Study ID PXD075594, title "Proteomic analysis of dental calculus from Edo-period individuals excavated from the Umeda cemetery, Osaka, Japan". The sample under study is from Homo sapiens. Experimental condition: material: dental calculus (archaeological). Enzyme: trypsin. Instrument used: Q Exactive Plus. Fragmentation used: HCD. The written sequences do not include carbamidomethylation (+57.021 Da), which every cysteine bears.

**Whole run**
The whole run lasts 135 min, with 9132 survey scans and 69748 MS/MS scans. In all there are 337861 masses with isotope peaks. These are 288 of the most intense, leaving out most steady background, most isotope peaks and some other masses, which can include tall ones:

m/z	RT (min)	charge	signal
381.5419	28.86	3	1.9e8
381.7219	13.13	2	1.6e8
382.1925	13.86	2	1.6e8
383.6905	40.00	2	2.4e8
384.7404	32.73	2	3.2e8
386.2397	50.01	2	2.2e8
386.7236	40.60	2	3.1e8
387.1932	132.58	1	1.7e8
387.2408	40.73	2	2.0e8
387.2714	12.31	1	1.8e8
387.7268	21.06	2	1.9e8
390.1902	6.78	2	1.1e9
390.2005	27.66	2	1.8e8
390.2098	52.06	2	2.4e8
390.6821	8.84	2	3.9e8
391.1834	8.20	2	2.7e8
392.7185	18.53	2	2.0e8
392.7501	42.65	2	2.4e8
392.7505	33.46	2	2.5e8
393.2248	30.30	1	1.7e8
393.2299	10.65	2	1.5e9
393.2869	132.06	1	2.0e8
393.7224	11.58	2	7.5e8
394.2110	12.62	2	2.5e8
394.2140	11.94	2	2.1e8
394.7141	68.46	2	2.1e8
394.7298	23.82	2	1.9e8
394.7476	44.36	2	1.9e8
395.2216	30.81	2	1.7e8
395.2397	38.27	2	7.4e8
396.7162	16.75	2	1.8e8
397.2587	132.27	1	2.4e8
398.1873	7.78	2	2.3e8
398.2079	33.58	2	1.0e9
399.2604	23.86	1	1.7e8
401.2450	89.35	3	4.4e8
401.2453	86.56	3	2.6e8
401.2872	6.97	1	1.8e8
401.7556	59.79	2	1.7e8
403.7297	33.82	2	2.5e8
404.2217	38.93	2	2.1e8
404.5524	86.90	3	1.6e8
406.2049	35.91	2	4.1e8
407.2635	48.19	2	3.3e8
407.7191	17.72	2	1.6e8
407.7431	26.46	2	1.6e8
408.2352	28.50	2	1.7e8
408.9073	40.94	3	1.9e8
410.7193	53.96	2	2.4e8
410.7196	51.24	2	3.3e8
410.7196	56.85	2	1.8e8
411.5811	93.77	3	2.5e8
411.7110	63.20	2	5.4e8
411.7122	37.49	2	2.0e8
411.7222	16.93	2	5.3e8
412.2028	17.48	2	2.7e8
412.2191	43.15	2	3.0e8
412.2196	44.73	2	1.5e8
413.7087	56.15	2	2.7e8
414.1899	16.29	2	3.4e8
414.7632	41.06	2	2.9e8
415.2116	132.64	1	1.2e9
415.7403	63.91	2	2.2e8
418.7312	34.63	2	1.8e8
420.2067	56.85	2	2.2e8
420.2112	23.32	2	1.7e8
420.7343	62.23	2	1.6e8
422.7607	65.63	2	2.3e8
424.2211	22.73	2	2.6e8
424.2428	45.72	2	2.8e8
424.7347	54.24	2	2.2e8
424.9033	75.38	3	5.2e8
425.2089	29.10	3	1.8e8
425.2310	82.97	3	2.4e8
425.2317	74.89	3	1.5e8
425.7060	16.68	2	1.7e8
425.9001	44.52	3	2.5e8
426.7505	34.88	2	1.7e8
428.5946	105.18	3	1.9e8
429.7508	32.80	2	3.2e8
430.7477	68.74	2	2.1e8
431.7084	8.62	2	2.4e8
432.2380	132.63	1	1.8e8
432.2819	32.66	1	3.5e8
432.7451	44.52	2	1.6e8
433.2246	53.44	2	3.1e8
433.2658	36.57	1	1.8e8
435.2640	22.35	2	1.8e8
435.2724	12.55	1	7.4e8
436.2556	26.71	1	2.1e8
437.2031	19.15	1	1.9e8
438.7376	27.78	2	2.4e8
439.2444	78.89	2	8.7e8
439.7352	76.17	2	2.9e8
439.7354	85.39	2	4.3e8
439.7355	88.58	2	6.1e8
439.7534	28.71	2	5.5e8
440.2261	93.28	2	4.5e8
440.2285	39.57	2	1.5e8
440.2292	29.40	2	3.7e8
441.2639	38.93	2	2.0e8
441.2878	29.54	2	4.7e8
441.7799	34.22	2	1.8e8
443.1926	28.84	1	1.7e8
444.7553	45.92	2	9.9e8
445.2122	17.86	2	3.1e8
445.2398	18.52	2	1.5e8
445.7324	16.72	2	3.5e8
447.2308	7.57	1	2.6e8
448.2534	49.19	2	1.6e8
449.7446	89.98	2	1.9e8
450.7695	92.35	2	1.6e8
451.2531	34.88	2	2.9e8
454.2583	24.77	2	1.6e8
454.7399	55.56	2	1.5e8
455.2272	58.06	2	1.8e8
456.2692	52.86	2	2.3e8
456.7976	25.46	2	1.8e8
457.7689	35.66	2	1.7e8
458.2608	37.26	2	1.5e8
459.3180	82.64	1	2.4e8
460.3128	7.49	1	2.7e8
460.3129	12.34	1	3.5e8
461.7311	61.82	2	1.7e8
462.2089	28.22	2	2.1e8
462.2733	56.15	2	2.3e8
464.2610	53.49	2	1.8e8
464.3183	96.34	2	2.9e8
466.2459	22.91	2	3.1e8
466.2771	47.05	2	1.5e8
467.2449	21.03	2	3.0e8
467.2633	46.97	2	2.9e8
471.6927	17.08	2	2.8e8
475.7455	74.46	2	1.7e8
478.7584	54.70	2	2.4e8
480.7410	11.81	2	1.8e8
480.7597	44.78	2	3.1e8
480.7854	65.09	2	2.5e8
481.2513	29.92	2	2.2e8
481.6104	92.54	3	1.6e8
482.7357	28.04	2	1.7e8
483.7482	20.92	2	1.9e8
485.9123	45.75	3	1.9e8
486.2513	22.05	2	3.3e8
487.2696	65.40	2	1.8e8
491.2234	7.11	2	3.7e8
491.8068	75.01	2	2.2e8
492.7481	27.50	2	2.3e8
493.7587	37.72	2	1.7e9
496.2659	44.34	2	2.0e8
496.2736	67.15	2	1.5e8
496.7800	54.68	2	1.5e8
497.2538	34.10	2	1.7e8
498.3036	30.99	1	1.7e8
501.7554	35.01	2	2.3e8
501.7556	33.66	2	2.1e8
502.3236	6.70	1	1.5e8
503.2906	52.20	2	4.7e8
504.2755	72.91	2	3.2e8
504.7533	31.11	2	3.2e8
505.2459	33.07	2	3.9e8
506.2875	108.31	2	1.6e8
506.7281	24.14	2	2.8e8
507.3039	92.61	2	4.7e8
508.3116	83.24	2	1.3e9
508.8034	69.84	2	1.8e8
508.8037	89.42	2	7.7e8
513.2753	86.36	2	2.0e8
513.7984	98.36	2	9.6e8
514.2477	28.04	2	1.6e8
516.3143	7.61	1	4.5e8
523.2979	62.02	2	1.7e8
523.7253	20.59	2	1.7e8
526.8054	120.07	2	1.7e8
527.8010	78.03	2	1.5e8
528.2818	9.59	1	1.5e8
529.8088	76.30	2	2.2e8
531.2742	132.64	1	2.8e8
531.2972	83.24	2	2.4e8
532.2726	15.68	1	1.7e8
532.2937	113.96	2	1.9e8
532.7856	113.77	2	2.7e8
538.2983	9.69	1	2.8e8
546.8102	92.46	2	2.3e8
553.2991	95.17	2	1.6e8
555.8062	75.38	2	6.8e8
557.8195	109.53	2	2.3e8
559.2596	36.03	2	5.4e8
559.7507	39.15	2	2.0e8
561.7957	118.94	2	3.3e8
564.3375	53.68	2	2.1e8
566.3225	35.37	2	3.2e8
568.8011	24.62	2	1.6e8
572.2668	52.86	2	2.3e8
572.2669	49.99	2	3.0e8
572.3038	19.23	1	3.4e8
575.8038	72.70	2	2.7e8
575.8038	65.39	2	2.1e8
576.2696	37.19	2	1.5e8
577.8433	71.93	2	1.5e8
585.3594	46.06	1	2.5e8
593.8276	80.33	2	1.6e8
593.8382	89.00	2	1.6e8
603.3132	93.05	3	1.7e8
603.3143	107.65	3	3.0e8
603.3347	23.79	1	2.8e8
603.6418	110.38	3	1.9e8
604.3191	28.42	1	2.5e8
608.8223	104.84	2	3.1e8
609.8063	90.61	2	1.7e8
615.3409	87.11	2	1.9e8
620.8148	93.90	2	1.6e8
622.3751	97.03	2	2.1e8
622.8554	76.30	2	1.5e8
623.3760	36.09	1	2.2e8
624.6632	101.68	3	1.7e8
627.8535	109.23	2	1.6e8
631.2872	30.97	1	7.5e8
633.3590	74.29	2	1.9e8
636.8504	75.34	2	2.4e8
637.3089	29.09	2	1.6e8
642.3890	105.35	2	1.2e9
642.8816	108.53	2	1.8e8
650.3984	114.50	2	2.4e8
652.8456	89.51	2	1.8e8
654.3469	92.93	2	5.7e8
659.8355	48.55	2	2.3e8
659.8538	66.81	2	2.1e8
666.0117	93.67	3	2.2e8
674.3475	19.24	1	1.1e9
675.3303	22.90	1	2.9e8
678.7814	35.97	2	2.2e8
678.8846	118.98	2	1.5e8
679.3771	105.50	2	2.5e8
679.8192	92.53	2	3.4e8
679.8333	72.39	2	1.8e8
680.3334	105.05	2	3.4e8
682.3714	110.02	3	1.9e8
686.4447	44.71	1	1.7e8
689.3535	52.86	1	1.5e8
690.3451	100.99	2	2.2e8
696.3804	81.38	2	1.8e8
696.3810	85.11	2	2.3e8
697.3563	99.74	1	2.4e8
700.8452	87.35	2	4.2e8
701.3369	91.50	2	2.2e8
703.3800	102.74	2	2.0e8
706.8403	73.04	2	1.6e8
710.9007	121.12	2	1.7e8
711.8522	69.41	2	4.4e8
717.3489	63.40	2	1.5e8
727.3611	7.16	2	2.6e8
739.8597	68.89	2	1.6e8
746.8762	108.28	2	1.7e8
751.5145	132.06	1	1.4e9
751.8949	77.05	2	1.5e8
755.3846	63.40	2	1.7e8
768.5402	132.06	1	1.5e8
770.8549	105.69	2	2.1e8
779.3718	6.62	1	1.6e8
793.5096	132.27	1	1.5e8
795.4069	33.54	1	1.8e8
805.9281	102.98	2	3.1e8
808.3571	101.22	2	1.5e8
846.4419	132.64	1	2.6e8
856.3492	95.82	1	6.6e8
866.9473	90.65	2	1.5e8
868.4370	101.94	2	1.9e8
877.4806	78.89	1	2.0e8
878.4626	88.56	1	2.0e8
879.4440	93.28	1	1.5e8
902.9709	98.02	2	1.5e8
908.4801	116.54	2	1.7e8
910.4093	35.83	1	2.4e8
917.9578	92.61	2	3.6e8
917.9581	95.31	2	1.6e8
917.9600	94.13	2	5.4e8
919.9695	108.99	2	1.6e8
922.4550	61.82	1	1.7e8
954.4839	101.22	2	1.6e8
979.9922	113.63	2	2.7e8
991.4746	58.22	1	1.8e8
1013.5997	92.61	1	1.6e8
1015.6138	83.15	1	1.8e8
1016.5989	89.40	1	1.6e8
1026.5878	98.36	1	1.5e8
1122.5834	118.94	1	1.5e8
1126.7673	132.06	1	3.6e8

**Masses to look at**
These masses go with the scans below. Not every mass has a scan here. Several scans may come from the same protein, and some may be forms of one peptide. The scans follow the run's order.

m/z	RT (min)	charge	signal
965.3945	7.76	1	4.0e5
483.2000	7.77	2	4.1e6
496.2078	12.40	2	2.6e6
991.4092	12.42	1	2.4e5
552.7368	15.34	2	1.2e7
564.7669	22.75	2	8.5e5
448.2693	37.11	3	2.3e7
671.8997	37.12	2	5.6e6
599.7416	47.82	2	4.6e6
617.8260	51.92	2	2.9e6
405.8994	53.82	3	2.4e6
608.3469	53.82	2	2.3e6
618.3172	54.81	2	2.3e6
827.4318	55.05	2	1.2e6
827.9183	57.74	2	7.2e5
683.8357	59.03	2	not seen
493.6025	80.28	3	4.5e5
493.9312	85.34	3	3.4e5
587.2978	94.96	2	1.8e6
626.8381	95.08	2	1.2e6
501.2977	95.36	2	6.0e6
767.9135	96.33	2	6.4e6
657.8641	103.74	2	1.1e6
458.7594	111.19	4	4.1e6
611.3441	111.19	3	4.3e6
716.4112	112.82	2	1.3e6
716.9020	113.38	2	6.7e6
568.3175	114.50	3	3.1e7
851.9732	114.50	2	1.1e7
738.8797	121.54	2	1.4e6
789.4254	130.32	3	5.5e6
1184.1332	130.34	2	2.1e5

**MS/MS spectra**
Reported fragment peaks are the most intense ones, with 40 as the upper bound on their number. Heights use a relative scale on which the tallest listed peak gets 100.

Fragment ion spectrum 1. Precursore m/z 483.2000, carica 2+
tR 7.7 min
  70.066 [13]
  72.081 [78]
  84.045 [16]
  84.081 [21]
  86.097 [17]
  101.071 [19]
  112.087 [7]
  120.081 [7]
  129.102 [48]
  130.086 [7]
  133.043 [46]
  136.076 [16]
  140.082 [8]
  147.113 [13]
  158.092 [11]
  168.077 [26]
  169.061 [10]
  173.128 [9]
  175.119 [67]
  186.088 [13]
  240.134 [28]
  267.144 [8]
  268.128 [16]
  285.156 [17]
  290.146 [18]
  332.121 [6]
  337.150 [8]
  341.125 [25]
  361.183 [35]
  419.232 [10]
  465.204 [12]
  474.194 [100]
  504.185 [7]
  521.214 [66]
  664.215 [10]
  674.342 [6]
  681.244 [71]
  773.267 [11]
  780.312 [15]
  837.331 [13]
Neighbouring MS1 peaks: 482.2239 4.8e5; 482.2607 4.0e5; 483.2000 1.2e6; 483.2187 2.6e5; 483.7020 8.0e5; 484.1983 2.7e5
Assignments: 474.194: p-H2O++; 72.081: immonium V; 681.244: y5; 175.119: y1; 521.214: y4; 133.043: immonium C(cam); 361.183: y3; 168.077: b2-H2O; 341.125: y5++; 101.071: a1; 290.146: y2; 285.156: b3; 268.128: b3-NH3; 84.045: immonium Q-NH3; 780.312: y6; 837.331: y7; 186.088: b2; 158.092: a2; 773.267: b7-H2O; 664.215: y5-NH3; 169.061: b2-NH3; 267.144: b3-H2O; 112.087: immonium R-NH3; 504.185: y4-NH3; 332.121: y5-H2O++
Peptide matches:
* QGVCCADR	99%

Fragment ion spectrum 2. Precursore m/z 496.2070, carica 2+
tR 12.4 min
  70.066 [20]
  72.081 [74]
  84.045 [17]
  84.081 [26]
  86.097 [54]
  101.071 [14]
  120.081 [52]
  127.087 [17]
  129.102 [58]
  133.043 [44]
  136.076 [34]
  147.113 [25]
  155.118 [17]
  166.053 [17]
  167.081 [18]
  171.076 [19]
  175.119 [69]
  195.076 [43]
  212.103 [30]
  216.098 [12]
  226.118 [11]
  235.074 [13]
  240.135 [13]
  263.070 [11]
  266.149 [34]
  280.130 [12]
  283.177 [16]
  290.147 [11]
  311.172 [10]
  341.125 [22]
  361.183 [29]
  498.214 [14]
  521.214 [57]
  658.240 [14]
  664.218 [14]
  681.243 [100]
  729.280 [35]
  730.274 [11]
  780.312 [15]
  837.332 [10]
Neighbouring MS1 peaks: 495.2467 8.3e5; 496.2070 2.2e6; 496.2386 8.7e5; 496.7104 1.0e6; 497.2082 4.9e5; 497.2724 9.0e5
Compared with scan 1, this peptide measures about 26.01 Da heavier. The peaks in common include scan 1's y1, y2, y3, y4, y5, y5++, y6 and y7. Shifted by that mass: that scan's b2 to 212.103, b3 to 311.172.
Assignments: 681.243: y5; 72.081: immonium V; 175.119: y1; 521.214: y4; 133.043: immonium C(cam); 195.076: b2-NH3; 212.103: b2; 361.183: y3; 341.125: y5++; 84.045: immonium Q-NH3; 127.087: a1; 283.177: a3; 780.312: y6; 101.071: immonium Q; 664.218: y5-NH3; 290.147: y2; 837.332: y7; 311.172: b3
Peptide matches:
* (+26)-QGVCCADR	90%

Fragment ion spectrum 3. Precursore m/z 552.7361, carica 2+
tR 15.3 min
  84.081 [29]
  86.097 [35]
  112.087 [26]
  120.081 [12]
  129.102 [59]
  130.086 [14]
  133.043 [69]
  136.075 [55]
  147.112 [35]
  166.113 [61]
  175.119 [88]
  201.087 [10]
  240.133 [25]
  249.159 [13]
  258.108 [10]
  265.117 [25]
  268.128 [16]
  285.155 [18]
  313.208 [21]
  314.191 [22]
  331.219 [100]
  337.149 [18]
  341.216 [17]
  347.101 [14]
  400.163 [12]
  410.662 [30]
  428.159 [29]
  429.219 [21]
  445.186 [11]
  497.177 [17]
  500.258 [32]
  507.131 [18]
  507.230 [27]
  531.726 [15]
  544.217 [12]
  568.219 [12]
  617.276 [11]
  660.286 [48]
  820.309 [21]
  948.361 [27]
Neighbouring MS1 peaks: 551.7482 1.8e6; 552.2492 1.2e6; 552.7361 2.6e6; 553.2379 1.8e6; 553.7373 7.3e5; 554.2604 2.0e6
Assignments: 331.219: y2; 175.119: y1; 133.043: immonium C(cam); 660.286: y5-NH3; 500.258: y4-NH3; 410.662: y6-NH3++; 428.159: b4; 112.087: immonium R-NH3; 240.133: a3; 314.191: y2-NH3; 429.219: y3-NH3; 313.208: y2-H2O; 820.309: y6-NH3; 507.131: int(CCAD); 268.128: b3; 347.101: int(CAD); 400.163: a4; 544.217: p-NH3++
Peptide matches:
* (pyro)-QGVCCADRR	99%

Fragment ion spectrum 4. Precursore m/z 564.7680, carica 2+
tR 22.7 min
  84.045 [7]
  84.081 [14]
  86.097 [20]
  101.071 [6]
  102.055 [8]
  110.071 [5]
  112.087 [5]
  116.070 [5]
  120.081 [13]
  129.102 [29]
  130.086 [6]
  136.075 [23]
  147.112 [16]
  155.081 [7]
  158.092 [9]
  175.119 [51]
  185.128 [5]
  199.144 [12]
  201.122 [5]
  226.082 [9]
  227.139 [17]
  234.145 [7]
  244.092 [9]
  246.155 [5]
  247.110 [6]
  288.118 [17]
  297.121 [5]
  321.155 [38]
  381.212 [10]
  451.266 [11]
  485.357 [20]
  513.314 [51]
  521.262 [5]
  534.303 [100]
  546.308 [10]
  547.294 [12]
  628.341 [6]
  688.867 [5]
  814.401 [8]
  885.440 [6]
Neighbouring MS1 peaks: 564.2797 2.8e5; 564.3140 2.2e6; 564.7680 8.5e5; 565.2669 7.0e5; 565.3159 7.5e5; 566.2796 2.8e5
Assignments: 513.314: y5; 175.119: y1; 86.097: immonium L/I; 226.082: b2-H2O; 158.092: y1-NH3; 244.092: b2; 814.401: y8; 102.055: a1; 84.045: immonium E-H2O; 628.341: y6; 885.440: y9; 246.155: y2; 297.121: b3-H2O; 112.087: immonium R-NH3
Peptide matches:
* ENAGEDPGLAR	95%

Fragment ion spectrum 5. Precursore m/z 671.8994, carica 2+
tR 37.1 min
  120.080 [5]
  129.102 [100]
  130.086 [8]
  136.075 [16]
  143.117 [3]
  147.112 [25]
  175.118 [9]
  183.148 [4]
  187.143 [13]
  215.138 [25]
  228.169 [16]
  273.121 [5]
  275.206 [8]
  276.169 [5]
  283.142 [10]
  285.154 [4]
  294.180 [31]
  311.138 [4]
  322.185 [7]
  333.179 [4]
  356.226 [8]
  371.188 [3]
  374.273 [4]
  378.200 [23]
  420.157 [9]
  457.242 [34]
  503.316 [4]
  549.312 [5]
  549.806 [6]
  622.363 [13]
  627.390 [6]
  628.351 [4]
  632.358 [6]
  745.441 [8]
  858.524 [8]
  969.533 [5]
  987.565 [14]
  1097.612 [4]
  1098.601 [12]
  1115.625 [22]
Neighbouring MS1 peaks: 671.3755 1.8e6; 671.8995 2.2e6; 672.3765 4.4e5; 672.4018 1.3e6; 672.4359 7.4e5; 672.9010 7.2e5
Assignments: 129.102: y1-H2O; 147.112: y1; 1115.625: y9; 228.169: b2; 987.565: y8; 622.363: y10++; 1098.601: y9-NH3; 745.441: y6; 130.086: y1-NH3; 275.206: y2; 858.524: y7; 356.226: b3; 549.806: y9-NH3++; 632.358: y5; 549.312: y9-H2O++; 503.316: y4; 374.273: y3; 1097.612: y9-H2O; 371.188: int(QEL)
Peptide matches:
* VKQELLEEVKK	99%

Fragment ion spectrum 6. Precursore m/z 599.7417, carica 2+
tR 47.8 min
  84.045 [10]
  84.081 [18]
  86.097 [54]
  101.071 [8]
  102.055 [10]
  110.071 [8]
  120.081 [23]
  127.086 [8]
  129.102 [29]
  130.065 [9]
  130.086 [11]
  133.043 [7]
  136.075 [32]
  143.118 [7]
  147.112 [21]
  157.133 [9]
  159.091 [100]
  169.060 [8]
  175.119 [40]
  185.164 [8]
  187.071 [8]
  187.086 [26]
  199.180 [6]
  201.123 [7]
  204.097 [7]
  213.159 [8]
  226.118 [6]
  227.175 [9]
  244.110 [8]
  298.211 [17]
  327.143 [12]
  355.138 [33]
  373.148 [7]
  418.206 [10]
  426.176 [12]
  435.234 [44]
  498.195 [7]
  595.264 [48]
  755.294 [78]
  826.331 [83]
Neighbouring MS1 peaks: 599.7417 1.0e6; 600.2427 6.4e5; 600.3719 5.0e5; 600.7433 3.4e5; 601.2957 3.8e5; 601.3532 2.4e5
Assignments: 159.091: immonium W; 826.331: y6; 755.294: y5; 595.264: y4; 435.234: y3; 175.119: y1; 355.138: b3-H2O; 136.075: immonium Y; 426.176: b4-H2O; 418.206: y3-NH3; 102.055: a1; 187.071: b2; 169.060: b2-H2O; 133.043: immonium C(cam); 498.195: y7-NH3++; 373.148: b3
Peptide matches:
* Q(deam)GWACCPYR	99%

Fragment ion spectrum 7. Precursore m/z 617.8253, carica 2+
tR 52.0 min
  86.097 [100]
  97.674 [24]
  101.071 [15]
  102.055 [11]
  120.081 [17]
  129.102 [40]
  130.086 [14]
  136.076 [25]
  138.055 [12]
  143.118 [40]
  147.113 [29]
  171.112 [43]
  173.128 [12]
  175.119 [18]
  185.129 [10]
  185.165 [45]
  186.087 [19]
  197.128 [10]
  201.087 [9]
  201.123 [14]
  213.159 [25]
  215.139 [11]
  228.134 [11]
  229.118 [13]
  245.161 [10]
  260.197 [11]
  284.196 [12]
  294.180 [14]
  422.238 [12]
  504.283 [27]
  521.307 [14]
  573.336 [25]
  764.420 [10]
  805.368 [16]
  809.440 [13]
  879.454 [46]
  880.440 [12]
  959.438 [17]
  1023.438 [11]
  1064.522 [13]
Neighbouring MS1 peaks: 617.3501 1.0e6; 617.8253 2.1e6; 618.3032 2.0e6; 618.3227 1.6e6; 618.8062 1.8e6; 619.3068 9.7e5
Assignments: 879.454: y8; 171.112: b2; 143.118: a2; 129.102: y1-H2O; 147.113: y1; 504.283: y4-NH3; 120.081: immonium F; 101.071: immonium Q; 294.180: y2; 130.086: y1-NH3; 521.307: y4; 422.238: y3; 228.134: b3
Peptide matches:
* VAGQDGSVVQFK	99%

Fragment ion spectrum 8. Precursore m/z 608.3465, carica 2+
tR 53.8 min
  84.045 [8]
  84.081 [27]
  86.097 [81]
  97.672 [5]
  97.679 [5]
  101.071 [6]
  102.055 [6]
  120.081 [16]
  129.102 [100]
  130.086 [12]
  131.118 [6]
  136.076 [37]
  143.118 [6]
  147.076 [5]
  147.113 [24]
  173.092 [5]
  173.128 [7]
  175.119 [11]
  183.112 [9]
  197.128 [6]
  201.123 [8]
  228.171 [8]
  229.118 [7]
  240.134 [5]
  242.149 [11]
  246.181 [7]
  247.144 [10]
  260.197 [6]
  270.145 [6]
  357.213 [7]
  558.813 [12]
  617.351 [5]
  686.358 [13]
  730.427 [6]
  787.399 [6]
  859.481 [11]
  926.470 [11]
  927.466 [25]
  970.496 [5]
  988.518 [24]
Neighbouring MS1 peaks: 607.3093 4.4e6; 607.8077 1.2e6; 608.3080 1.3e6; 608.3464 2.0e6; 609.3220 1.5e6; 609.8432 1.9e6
Against scan 5, the neutral mass is about 127.11 Da lighter. Recurring here: that scan's b2 and y1. Moved by the same mass, divided by the ion's charge: scan 5's y9 to 988.518 (y8 here), y10++ to 558.813 (y9++ here).
Assignments: 129.102: y1-H2O; 86.097: immonium L/I; 84.081: immonium K-NH3; 988.518: y8; 147.113: y1; 558.813: y9++; 130.086: y1-NH3; 859.481: y7; 84.045: immonium E-H2O; 228.171: b2; 246.181: y2; 357.213: b3; 102.055: immonium E; 730.427: y6; 617.351: y5
Peptide matches:
* VKQ(deam)ELLEEVK	99%

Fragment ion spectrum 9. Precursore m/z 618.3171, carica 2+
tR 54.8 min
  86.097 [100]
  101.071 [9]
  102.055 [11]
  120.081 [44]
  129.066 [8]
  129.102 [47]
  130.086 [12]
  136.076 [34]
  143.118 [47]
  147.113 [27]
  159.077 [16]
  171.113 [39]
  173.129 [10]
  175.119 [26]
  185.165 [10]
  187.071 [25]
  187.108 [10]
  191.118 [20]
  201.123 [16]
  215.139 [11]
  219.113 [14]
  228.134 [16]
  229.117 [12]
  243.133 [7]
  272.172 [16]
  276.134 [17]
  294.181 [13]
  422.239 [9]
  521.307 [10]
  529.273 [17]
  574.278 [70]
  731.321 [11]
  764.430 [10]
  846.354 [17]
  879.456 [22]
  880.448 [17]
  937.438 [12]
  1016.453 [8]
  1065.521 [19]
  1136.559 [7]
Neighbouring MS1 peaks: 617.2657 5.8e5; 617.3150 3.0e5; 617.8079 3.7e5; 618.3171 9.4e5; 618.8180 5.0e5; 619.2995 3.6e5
Against scan 7, this peptide measures about 0.98 Da heavier. Recurring here: that scan's b2, b3, y1, y2, y3, y4 and y8.
Assignments: 129.102: y1-H2O; 143.118: a2; 120.081: immonium F; 171.113: b2; 147.113: y1; 879.456: y8; 1065.521: y10; 228.134: b3; 294.181: y2; 130.086: y1-NH3; 521.307: y4; 764.430: y7; 101.071: immonium Q; 422.239: y3; 1136.559: y11
Peptide matches:
* VAGQ(deam)DGSVVQFK	95%

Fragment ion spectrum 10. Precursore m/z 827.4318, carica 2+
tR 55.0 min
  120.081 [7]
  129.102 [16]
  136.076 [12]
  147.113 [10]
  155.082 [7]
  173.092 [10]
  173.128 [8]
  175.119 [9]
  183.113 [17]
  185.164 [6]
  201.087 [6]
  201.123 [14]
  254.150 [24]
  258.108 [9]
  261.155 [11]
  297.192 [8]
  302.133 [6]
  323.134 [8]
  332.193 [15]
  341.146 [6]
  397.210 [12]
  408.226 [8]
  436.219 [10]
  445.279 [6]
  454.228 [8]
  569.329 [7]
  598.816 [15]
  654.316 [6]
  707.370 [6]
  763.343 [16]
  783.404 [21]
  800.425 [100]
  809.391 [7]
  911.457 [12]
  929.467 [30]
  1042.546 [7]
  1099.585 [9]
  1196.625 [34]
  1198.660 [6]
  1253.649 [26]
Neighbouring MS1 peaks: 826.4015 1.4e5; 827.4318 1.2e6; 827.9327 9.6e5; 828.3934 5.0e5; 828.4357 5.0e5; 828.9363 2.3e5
Assignments: 800.425: y8; 1196.625: y12; 929.467: y9; 1253.649: y13; 254.150: b3-H2O; 783.404: y8-NH3; 183.113: b2-H2O; 129.102: y1-H2O; 598.816: y12++; 332.193: y3; 201.123: b2; 397.210: int(PGLE); 911.457: y9-H2O; 261.155: y2; 173.092: int(TA); 147.113: y1; 173.128: a2; 155.082: int(GP); 1042.546: y10; 445.279: y4; 707.370: b8-NH3
Peptide matches:
* VTAQGPGLEPSGNIANK with an M+1 precursor	85%

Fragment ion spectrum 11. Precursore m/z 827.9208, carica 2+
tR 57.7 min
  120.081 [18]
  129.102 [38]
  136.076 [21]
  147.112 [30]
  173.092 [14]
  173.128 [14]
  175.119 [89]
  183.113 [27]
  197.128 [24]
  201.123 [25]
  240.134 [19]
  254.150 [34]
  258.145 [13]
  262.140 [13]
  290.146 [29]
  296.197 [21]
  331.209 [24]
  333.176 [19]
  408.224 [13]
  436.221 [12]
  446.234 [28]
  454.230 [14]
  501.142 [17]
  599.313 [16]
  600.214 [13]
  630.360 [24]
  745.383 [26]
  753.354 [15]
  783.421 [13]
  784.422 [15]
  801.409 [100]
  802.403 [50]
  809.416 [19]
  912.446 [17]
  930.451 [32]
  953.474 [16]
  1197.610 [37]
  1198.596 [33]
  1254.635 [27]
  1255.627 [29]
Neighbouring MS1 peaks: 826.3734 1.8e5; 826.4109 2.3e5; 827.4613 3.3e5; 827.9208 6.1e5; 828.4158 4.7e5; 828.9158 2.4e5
Assignments: 801.409: y8; 129.102: y1-H2O; 1197.610: y12; 254.150: b3-H2O; 930.451: y9; 147.112: y1; 183.113: b2-H2O; 1254.635: y13; 201.123: b2; 333.176: y3; 912.446: y9-H2O; 599.313: y12++; 173.128: a2; 262.140: y2
Peptide matches:
* VTAQ(deam)GPGLEPSGNIAN(deam)K	55%
* VTAQGPGLEPSGNIAN(deam)K with an M+1 precursor	40%
The 1 Da shift has two readings: isotope or deamidation.

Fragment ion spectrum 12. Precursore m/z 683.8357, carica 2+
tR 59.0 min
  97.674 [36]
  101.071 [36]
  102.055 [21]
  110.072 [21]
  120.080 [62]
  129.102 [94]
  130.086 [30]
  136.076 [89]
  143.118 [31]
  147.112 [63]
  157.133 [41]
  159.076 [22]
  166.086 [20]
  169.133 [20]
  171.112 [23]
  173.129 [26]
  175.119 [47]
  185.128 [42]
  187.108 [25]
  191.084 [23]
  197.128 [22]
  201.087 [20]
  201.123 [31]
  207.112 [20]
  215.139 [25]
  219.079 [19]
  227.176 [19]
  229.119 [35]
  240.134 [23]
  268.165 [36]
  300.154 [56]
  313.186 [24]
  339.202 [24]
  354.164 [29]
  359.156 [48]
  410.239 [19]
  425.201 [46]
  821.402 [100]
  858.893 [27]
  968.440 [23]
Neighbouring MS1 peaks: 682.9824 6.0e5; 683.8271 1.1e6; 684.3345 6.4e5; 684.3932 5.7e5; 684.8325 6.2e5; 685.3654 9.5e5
Assignments: no assignments
Peptide matches: unassigned

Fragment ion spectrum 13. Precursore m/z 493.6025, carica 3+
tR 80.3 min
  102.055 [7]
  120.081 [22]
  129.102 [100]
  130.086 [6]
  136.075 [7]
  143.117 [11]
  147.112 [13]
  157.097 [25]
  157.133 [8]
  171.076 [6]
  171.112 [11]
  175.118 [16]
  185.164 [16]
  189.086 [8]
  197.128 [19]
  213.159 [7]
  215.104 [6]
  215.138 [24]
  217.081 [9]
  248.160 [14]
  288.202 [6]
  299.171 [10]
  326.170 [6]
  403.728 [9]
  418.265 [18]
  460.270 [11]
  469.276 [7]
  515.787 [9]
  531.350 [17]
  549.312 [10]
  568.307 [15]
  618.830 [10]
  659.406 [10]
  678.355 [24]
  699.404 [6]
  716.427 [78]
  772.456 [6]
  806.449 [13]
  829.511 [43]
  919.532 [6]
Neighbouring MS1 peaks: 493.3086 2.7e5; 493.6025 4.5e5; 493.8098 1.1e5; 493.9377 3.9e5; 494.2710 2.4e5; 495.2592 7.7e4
Assignments: 215.138: a2; 678.355: y5; 120.081: immonium F; 175.118: y1; 568.307: y9++; 806.449: y6; 460.270: y7++; 549.312: y4; 618.830: y10++; 403.728: y6++; 515.787: y8-H2O++; 102.055: a1; 919.532: y7; 288.202: y2; 326.170: b3-H2O
Peptide matches:
* ELTSELKENFIR	90%

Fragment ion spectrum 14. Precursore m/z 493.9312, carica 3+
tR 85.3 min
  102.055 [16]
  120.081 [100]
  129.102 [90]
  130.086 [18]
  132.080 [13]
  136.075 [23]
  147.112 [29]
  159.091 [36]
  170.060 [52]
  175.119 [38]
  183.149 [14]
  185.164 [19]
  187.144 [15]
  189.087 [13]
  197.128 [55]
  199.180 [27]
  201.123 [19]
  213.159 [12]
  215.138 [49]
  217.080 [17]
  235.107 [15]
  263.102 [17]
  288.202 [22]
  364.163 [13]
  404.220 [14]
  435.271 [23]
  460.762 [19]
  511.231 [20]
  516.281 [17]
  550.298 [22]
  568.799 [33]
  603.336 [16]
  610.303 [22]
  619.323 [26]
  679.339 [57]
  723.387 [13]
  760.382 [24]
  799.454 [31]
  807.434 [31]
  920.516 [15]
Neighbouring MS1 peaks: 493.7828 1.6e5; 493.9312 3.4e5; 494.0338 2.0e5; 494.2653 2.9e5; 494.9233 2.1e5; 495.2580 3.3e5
Compared with scan 13, the neutral mass is about 0.99 Da heavier. Shared peaks include that scan's y1 and y2. Moved by the same mass, divided by the ion's charge: scan 13's y4 to 550.298, y5 to 679.339, y6 to 807.434, y6++ to 404.220, y7 to 920.516.
Assignments: 120.081: immonium F; 679.339: y5; 215.138: a2; 175.119: y1; 568.799: y9++; 807.434: y6; 619.323: y10++; 435.271: y3; 288.202: y2; 550.298: y4; 460.762: y7++; 263.102: int(N(deam)F); 516.281: y8-H2O++; 217.080: int(SE); 102.055: a1; 235.107: int(N(deam)F-CO); 920.516: y7; 404.220: y6++; 189.087: int(TS)
Peptide matches:
* ELTSELKEN(deam)FIR	90%

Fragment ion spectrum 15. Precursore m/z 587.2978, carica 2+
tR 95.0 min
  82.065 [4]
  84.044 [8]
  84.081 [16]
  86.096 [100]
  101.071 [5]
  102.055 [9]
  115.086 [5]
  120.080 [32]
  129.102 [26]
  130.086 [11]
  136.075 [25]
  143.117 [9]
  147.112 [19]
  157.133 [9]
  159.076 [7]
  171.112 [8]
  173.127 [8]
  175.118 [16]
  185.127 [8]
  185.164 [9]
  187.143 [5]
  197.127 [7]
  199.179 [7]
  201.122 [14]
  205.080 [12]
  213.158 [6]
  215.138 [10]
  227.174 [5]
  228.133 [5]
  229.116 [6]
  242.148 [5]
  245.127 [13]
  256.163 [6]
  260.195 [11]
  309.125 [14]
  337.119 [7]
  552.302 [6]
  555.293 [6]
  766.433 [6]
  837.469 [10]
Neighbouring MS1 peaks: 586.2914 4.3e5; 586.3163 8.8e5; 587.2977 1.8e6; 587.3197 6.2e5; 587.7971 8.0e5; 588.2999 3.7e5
Assignments: 86.096: immonium L/I; 129.102: y1-H2O; 136.075: immonium Y; 147.112: y1; 84.081: immonium K-NH3; 309.125: a2; 130.086: y1-NH3; 260.195: y2; 215.138: int(TI); 837.469: y7; 102.055: immonium E; 84.044: immonium E-H2O; 337.119: b2; 197.127: int(TI-H2O); 552.302: y4; 766.433: y6; 555.293: p-CH4SO++; 187.143: int(TI-CO)
Peptide matches:
* (+26)-M(ox)YATIYELK	85%

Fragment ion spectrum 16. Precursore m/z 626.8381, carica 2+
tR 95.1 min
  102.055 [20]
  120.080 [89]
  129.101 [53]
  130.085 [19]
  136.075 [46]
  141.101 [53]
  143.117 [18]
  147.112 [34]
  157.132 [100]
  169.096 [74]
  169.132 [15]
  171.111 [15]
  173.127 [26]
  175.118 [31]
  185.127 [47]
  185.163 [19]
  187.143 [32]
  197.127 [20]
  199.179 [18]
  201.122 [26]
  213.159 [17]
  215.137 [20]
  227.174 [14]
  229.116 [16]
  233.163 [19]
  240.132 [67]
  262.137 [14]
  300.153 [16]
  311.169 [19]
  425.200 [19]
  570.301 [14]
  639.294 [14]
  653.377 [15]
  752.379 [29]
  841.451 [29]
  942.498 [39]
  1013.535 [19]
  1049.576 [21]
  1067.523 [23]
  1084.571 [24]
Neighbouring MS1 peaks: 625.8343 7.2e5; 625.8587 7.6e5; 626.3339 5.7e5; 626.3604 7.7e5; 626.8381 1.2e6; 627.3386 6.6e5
Assignments: 120.080: immonium F; 169.096: b2; 240.132: b3; 141.101: a2; 942.498: y8; 175.118: y1; 841.451: y7; 1084.571: y10; 1013.535: y9; 311.169: b4; 570.301: y4
Peptide matches:
* (+26)-AAAATGTIFTFR	85%

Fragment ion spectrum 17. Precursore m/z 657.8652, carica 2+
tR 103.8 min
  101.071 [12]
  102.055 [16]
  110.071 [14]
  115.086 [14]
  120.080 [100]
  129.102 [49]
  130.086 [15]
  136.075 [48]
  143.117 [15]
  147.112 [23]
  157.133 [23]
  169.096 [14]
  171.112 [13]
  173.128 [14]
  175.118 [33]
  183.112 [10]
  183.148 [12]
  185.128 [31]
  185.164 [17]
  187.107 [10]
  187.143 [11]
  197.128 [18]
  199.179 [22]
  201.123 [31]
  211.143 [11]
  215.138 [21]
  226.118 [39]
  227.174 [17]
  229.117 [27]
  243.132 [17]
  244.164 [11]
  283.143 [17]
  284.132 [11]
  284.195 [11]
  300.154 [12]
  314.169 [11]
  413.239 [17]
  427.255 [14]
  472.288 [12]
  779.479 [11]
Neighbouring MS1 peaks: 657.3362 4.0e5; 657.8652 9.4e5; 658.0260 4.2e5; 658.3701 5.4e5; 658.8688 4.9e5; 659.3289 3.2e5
Assignments: no assignments
Peptide matches: unassigned

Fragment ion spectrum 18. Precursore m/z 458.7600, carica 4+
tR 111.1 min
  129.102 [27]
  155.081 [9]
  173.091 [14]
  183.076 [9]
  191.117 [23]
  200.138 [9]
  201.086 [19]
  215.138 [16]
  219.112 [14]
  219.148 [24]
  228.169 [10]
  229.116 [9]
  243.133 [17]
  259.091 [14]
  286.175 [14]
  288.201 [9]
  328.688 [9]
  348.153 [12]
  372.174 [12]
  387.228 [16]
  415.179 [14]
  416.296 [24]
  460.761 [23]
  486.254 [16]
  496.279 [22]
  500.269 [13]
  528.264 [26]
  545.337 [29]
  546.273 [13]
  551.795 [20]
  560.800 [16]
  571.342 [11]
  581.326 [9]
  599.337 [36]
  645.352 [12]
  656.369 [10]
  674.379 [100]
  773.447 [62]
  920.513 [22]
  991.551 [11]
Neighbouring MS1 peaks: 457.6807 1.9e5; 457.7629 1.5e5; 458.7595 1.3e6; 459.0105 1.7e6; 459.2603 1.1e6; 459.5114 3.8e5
Assignments: 674.379: y5; 773.447: y6; 599.337: b5; 545.337: y4; 129.102: y1-H2O; 416.296: y3; 460.761: y7++; 191.117: int(AF-CO); 496.279: y8++; 920.513: y7; 551.795: y9-H2O++; 201.086: int(EA); 243.133: int(EI); 560.800: y9++; 486.254: b4; 215.138: int(EI-CO); 387.228: y6++; 219.112: int(AF); 173.091: int(EA-CO); 259.091: int(EE); 500.269: int(KEEI); 348.153: int(EAF); 372.174: int(EEI); 991.551: y8; 571.342: a5; 656.369: y5-H2O; 228.169: b2; 581.326: b5-H2O; 200.138: y3-NH3++; 328.688: y5-H2O++; 229.116: int(VQ(deam)); 183.076: int(EA-H2O)
Peptide matches:
* VKEEIIEAFVQ(deam)ELRK	99%

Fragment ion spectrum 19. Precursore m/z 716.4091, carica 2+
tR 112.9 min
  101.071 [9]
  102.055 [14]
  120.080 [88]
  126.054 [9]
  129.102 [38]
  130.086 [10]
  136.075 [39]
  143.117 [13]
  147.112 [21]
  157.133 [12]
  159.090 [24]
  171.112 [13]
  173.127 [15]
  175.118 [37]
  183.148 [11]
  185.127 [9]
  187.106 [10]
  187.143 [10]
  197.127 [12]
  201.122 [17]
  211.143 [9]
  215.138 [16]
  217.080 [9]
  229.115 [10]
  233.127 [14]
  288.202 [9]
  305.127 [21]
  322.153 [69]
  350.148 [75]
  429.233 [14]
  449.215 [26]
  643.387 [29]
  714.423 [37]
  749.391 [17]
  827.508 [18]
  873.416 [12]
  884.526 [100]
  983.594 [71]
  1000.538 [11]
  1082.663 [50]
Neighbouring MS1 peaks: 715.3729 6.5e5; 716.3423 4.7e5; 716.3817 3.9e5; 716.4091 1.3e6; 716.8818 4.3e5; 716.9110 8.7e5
Assignments: 884.526: y9; 350.148: b2; 983.594: y10; 322.153: a2; 1082.663: y11; 136.075: immonium Y; 714.423: y7; 175.118: y1; 643.387: y6; 449.215: b3; 159.090: immonium W; 827.508: y8; 143.117: int(GL-CO); 171.112: int(GL); 157.133: int(LA-CO); 185.127: int(LA); 288.202: y2
Peptide matches:
* WYVVGLAGNAILR	99%

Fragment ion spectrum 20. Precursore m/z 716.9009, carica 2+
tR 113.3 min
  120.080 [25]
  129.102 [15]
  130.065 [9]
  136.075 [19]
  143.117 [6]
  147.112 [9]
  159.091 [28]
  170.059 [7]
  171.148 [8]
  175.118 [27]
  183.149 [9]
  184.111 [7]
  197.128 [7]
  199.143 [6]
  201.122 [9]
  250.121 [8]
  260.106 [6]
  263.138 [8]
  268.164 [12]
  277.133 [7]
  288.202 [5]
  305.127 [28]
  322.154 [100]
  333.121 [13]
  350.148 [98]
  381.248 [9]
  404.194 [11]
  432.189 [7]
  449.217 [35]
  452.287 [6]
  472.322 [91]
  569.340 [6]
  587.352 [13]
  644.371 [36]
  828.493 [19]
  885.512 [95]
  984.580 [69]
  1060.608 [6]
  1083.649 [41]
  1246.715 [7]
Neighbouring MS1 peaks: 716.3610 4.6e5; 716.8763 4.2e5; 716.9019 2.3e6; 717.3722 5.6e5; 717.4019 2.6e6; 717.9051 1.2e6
Against scan 19, the neutral mass is about 0.98 Da heavier. Recurring here: scan 19's b2, b3, y1 and y2. Moved by the same mass: scan 19's y6 to 644.371, y8 to 828.493, y9 to 885.512, y10 to 984.580, y11 to 1083.649.
Assignments: 322.154: a2; 350.148: b2; 885.512: y9; 472.322: y4; 984.580: y10; 1083.649: y11; 644.371: y6; 449.217: b3; 159.091: immonium W; 175.118: y1; 136.075: immonium Y; 828.493: y8; 587.352: y5; 263.138: int(YV); 171.148: int(VV-CO); 1246.715: y12; 199.143: int(VV); 288.202: y2
Peptide matches:
* WYVVGLAGN(deam)AILR	99%

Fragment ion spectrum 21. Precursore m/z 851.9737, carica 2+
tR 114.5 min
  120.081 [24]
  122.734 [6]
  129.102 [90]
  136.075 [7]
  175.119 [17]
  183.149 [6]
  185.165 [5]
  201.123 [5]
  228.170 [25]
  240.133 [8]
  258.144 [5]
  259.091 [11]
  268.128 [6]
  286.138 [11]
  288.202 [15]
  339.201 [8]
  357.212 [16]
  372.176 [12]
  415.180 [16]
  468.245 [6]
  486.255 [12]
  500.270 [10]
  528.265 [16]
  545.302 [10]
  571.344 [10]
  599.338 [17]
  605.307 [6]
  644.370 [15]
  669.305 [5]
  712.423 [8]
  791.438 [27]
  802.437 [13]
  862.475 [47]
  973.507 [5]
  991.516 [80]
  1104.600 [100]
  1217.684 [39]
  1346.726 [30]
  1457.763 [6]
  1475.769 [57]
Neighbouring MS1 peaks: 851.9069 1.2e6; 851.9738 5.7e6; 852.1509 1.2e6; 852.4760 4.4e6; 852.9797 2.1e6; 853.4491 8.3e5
Compared with scan 18, the neutral mass is about 129.08 Da lighter. Shared peaks include scan 18's b2, b4 and b5. Shifted by that mass: scan 18's y5 to 545.302 (y4 here), y6 to 644.370 (y5 here), y7 to 791.438 (y6 here), y8 to 862.475 (y7 here).
Assignments: 1104.600: y9; 991.516: y8; 1475.769: y12; 862.475: y7; 1217.684: y10; 1346.726: y11; 791.438: y6; 228.170: b2; 120.081: immonium F; 599.338: b5; 175.119: y1; 357.212: b3; 288.202: y2; 644.370: y5; 802.437: y13++; 486.255: b4; 372.176: int(EEI); 259.091: int(EE); 545.302: y4; 500.270: int(KEEI); 571.344: a5; 712.423: b6; 240.133: int(KE-H2O); 339.201: b3-H2O; 1457.763: y12-H2O; 468.245: b4-H2O; 973.507: y8-H2O; 258.144: int(KE)
Peptide matches:
* VKEEIIEAFVQELR	99%

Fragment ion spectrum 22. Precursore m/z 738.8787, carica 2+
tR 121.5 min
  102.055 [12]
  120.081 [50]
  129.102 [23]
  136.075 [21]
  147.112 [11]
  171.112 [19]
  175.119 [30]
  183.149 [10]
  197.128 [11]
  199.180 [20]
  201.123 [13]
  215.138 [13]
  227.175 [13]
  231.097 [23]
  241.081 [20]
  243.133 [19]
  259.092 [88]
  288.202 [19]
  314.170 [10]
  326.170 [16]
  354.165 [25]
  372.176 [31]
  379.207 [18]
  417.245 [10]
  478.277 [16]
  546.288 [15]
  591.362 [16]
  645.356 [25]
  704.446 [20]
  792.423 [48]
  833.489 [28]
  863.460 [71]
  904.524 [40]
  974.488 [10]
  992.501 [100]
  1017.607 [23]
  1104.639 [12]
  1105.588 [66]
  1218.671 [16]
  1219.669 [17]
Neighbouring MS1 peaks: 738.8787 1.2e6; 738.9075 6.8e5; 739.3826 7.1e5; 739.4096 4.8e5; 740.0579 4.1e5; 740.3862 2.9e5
Assignments: 992.501: y8; 259.092: b2; 863.460: y7; 1105.588: y9; 120.081: immonium F; 792.423: y6; 372.176: b3; 175.119: y1; 354.165: b3-H2O; 645.356: y5; 231.097: a2; 241.081: b2-H2O; 199.180: int(II-CO); 243.133: int(EI); 288.202: y2; 1219.669: y10 M+1; 1218.671: y10; 546.288: y4; 215.138: int(EI-CO); 227.175: int(II); 102.055: a1; 314.170: int(IEA); 974.488: y8-H2O; 417.245: y3
Peptide matches:
* EEIIEAFVQ(deam)ELR	99%

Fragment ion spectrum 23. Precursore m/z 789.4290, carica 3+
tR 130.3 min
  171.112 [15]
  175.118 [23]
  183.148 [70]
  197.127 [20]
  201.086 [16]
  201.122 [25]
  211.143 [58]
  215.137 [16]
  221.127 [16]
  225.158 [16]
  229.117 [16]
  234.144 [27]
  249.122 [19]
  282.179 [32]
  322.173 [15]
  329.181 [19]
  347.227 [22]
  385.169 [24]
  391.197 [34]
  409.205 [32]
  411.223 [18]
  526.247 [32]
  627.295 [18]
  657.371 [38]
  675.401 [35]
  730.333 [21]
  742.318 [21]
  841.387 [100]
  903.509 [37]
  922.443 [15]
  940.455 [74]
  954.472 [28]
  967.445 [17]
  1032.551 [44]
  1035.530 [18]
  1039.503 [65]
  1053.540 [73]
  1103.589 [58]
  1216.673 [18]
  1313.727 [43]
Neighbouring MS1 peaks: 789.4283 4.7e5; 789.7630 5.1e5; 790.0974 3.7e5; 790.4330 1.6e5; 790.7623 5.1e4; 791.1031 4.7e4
Assignments: 841.387: b8; 940.455: b9; 1053.540: b10; 183.148: int(LP-CO); 1103.589: y10; 211.143: int(LP); 1032.551: y9; 1313.727: y12; 657.371: y12++; 903.509: y8; 675.401: y6; 526.247: int(PLAED); 282.179: int(PLA); 234.144: y2; 201.122: int(LS); 385.169: int(PTAD); 347.227: y3; 197.127: b2; 329.181: int(ITN); 1035.530: b10-H2O; 411.223: int(PLAE); 627.295: int(PTADLE); 1216.673: y11; 215.137: int(IT); 201.086: int(AE); 229.117: int(DL); 922.443: b9-H2O
Peptide matches:
* VPTADLEDVLPLAEDITNILSK	99%

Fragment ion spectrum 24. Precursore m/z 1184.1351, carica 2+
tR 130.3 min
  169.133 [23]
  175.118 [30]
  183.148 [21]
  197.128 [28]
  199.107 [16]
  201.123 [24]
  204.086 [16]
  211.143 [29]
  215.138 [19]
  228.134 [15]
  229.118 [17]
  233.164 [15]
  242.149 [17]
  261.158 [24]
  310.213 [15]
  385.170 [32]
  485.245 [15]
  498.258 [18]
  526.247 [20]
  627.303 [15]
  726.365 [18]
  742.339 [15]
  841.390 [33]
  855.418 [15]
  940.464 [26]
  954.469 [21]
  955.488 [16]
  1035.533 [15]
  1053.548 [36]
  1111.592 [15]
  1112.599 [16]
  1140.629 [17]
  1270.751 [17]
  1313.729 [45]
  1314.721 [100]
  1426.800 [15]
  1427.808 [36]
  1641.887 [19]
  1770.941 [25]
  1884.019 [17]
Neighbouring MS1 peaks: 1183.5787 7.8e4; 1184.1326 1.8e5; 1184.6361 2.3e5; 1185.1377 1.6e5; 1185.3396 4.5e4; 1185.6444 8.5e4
Against scan 23, this peptide measures about 0.99 Da heavier. Recurring here: scan 23's b2, b8, b9 and b10. Moved by the same mass: scan 23's y12 to 1314.721.
Assignments: 1314.721: y12; 1427.808: y13; 1053.548: b10; 841.390: b8; 385.170: int(PTAD); 211.143: int(LP); 197.128: b2; 940.464: b9; 1770.941: y16; 201.123: int(LS); 169.133: a2; 183.148: int(LP-CO); 526.247: int(PLAED); 215.138: int(IT); 1641.887: y15; 726.365: b7; 498.258: int(PTADL); 229.118: int(DL); 1884.019: y17; 199.107: int(PT); 1035.533: y19++; 310.213: int(VLP)
Peptide matches:
* VPTADLEDVLPLAEDITN(deam)ILSK	70%

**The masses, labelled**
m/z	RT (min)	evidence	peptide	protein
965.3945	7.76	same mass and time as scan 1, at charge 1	QGVCCADR	GRN
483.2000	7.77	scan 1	QGVCCADR	GRN
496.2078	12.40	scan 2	(+26)-QGVCCADR	GRN
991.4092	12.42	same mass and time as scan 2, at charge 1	(+26)-QGVCCADR	GRN
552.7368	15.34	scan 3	(pyro)-QGVCCADRR	GRN
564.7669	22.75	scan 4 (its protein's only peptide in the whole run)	ENAGEDPGLAR	DCD, a contaminant (rests on one peptide)
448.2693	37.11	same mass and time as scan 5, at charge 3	VKQELLEEVKK	VASP
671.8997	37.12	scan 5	VKQELLEEVKK	VASP
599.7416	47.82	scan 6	Q(deam)GWACCPYR	GRN
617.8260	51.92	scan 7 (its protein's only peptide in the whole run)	VAGQDGSVVQFK	SUMO3 (or a close relative) (rests on one peptide)
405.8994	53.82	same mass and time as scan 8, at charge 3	VKQ(deam)ELLEEVK	VASP
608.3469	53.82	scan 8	VKQ(deam)ELLEEVK	VASP
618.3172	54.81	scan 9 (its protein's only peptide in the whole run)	VAGQ(deam)DGSVVQFK	SUMO3 (or a close relative) (rests on one peptide)
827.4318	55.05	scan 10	VTAQGPGLEPSGNIANK with an M+1 precursor	FLNA
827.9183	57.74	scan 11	VTAQ(deam)GPGLEPSGNIAN(deam)K (uncertain)	FLNA
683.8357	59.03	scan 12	unlabelled	-
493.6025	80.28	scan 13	ELTSELKENFIR	LCN2
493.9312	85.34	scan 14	ELTSELKEN(deam)FIR	LCN2
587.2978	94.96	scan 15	(+26)-M(ox)YATIYELK	LCN2
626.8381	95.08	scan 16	(+26)-AAAATGTIFTFR	SERPINA5
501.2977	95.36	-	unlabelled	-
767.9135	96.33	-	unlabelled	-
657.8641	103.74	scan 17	unlabelled	-
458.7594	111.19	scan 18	VKEEIIEAFVQ(deam)ELRK	VASP
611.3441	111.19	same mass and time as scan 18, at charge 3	VKEEIIEAFVQ(deam)ELRK	VASP
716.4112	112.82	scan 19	WYVVGLAGNAILR	LCN2
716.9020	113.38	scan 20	WYVVGLAGN(deam)AILR	LCN2
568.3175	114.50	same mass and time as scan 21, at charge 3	VKEEIIEAFVQELR	VASP
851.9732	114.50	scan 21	VKEEIIEAFVQELR	VASP
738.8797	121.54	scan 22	EEIIEAFVQ(deam)ELR	VASP
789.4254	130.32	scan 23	VPTADLEDVLPLAEDITNILSK	GC
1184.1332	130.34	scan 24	VPTADLEDVLPLAEDITN(deam)ILSK (uncertain)	GC, if the peptide is right

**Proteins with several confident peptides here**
- Scans 1, 2, 3 and 6: 3 peptides of Progranulin (GRN, P28799). These scans cover residues 539-556 of its 593 residues.
- Scans 5, 8, 18, 21 and 22: 5 peptides of Vasodilator-stimulated phosphoprotein (VASP, P50552). These scans cover residues 347-357 and 362-376 of its 380 residues.
- Scans 13, 14, 15, 19 and 20: 3 peptides of Neutrophil gelatinase-associated lipocalin (LCN2, P80188). These scans cover residues 51-63, 71-79 and 163-174 of its 198 residues.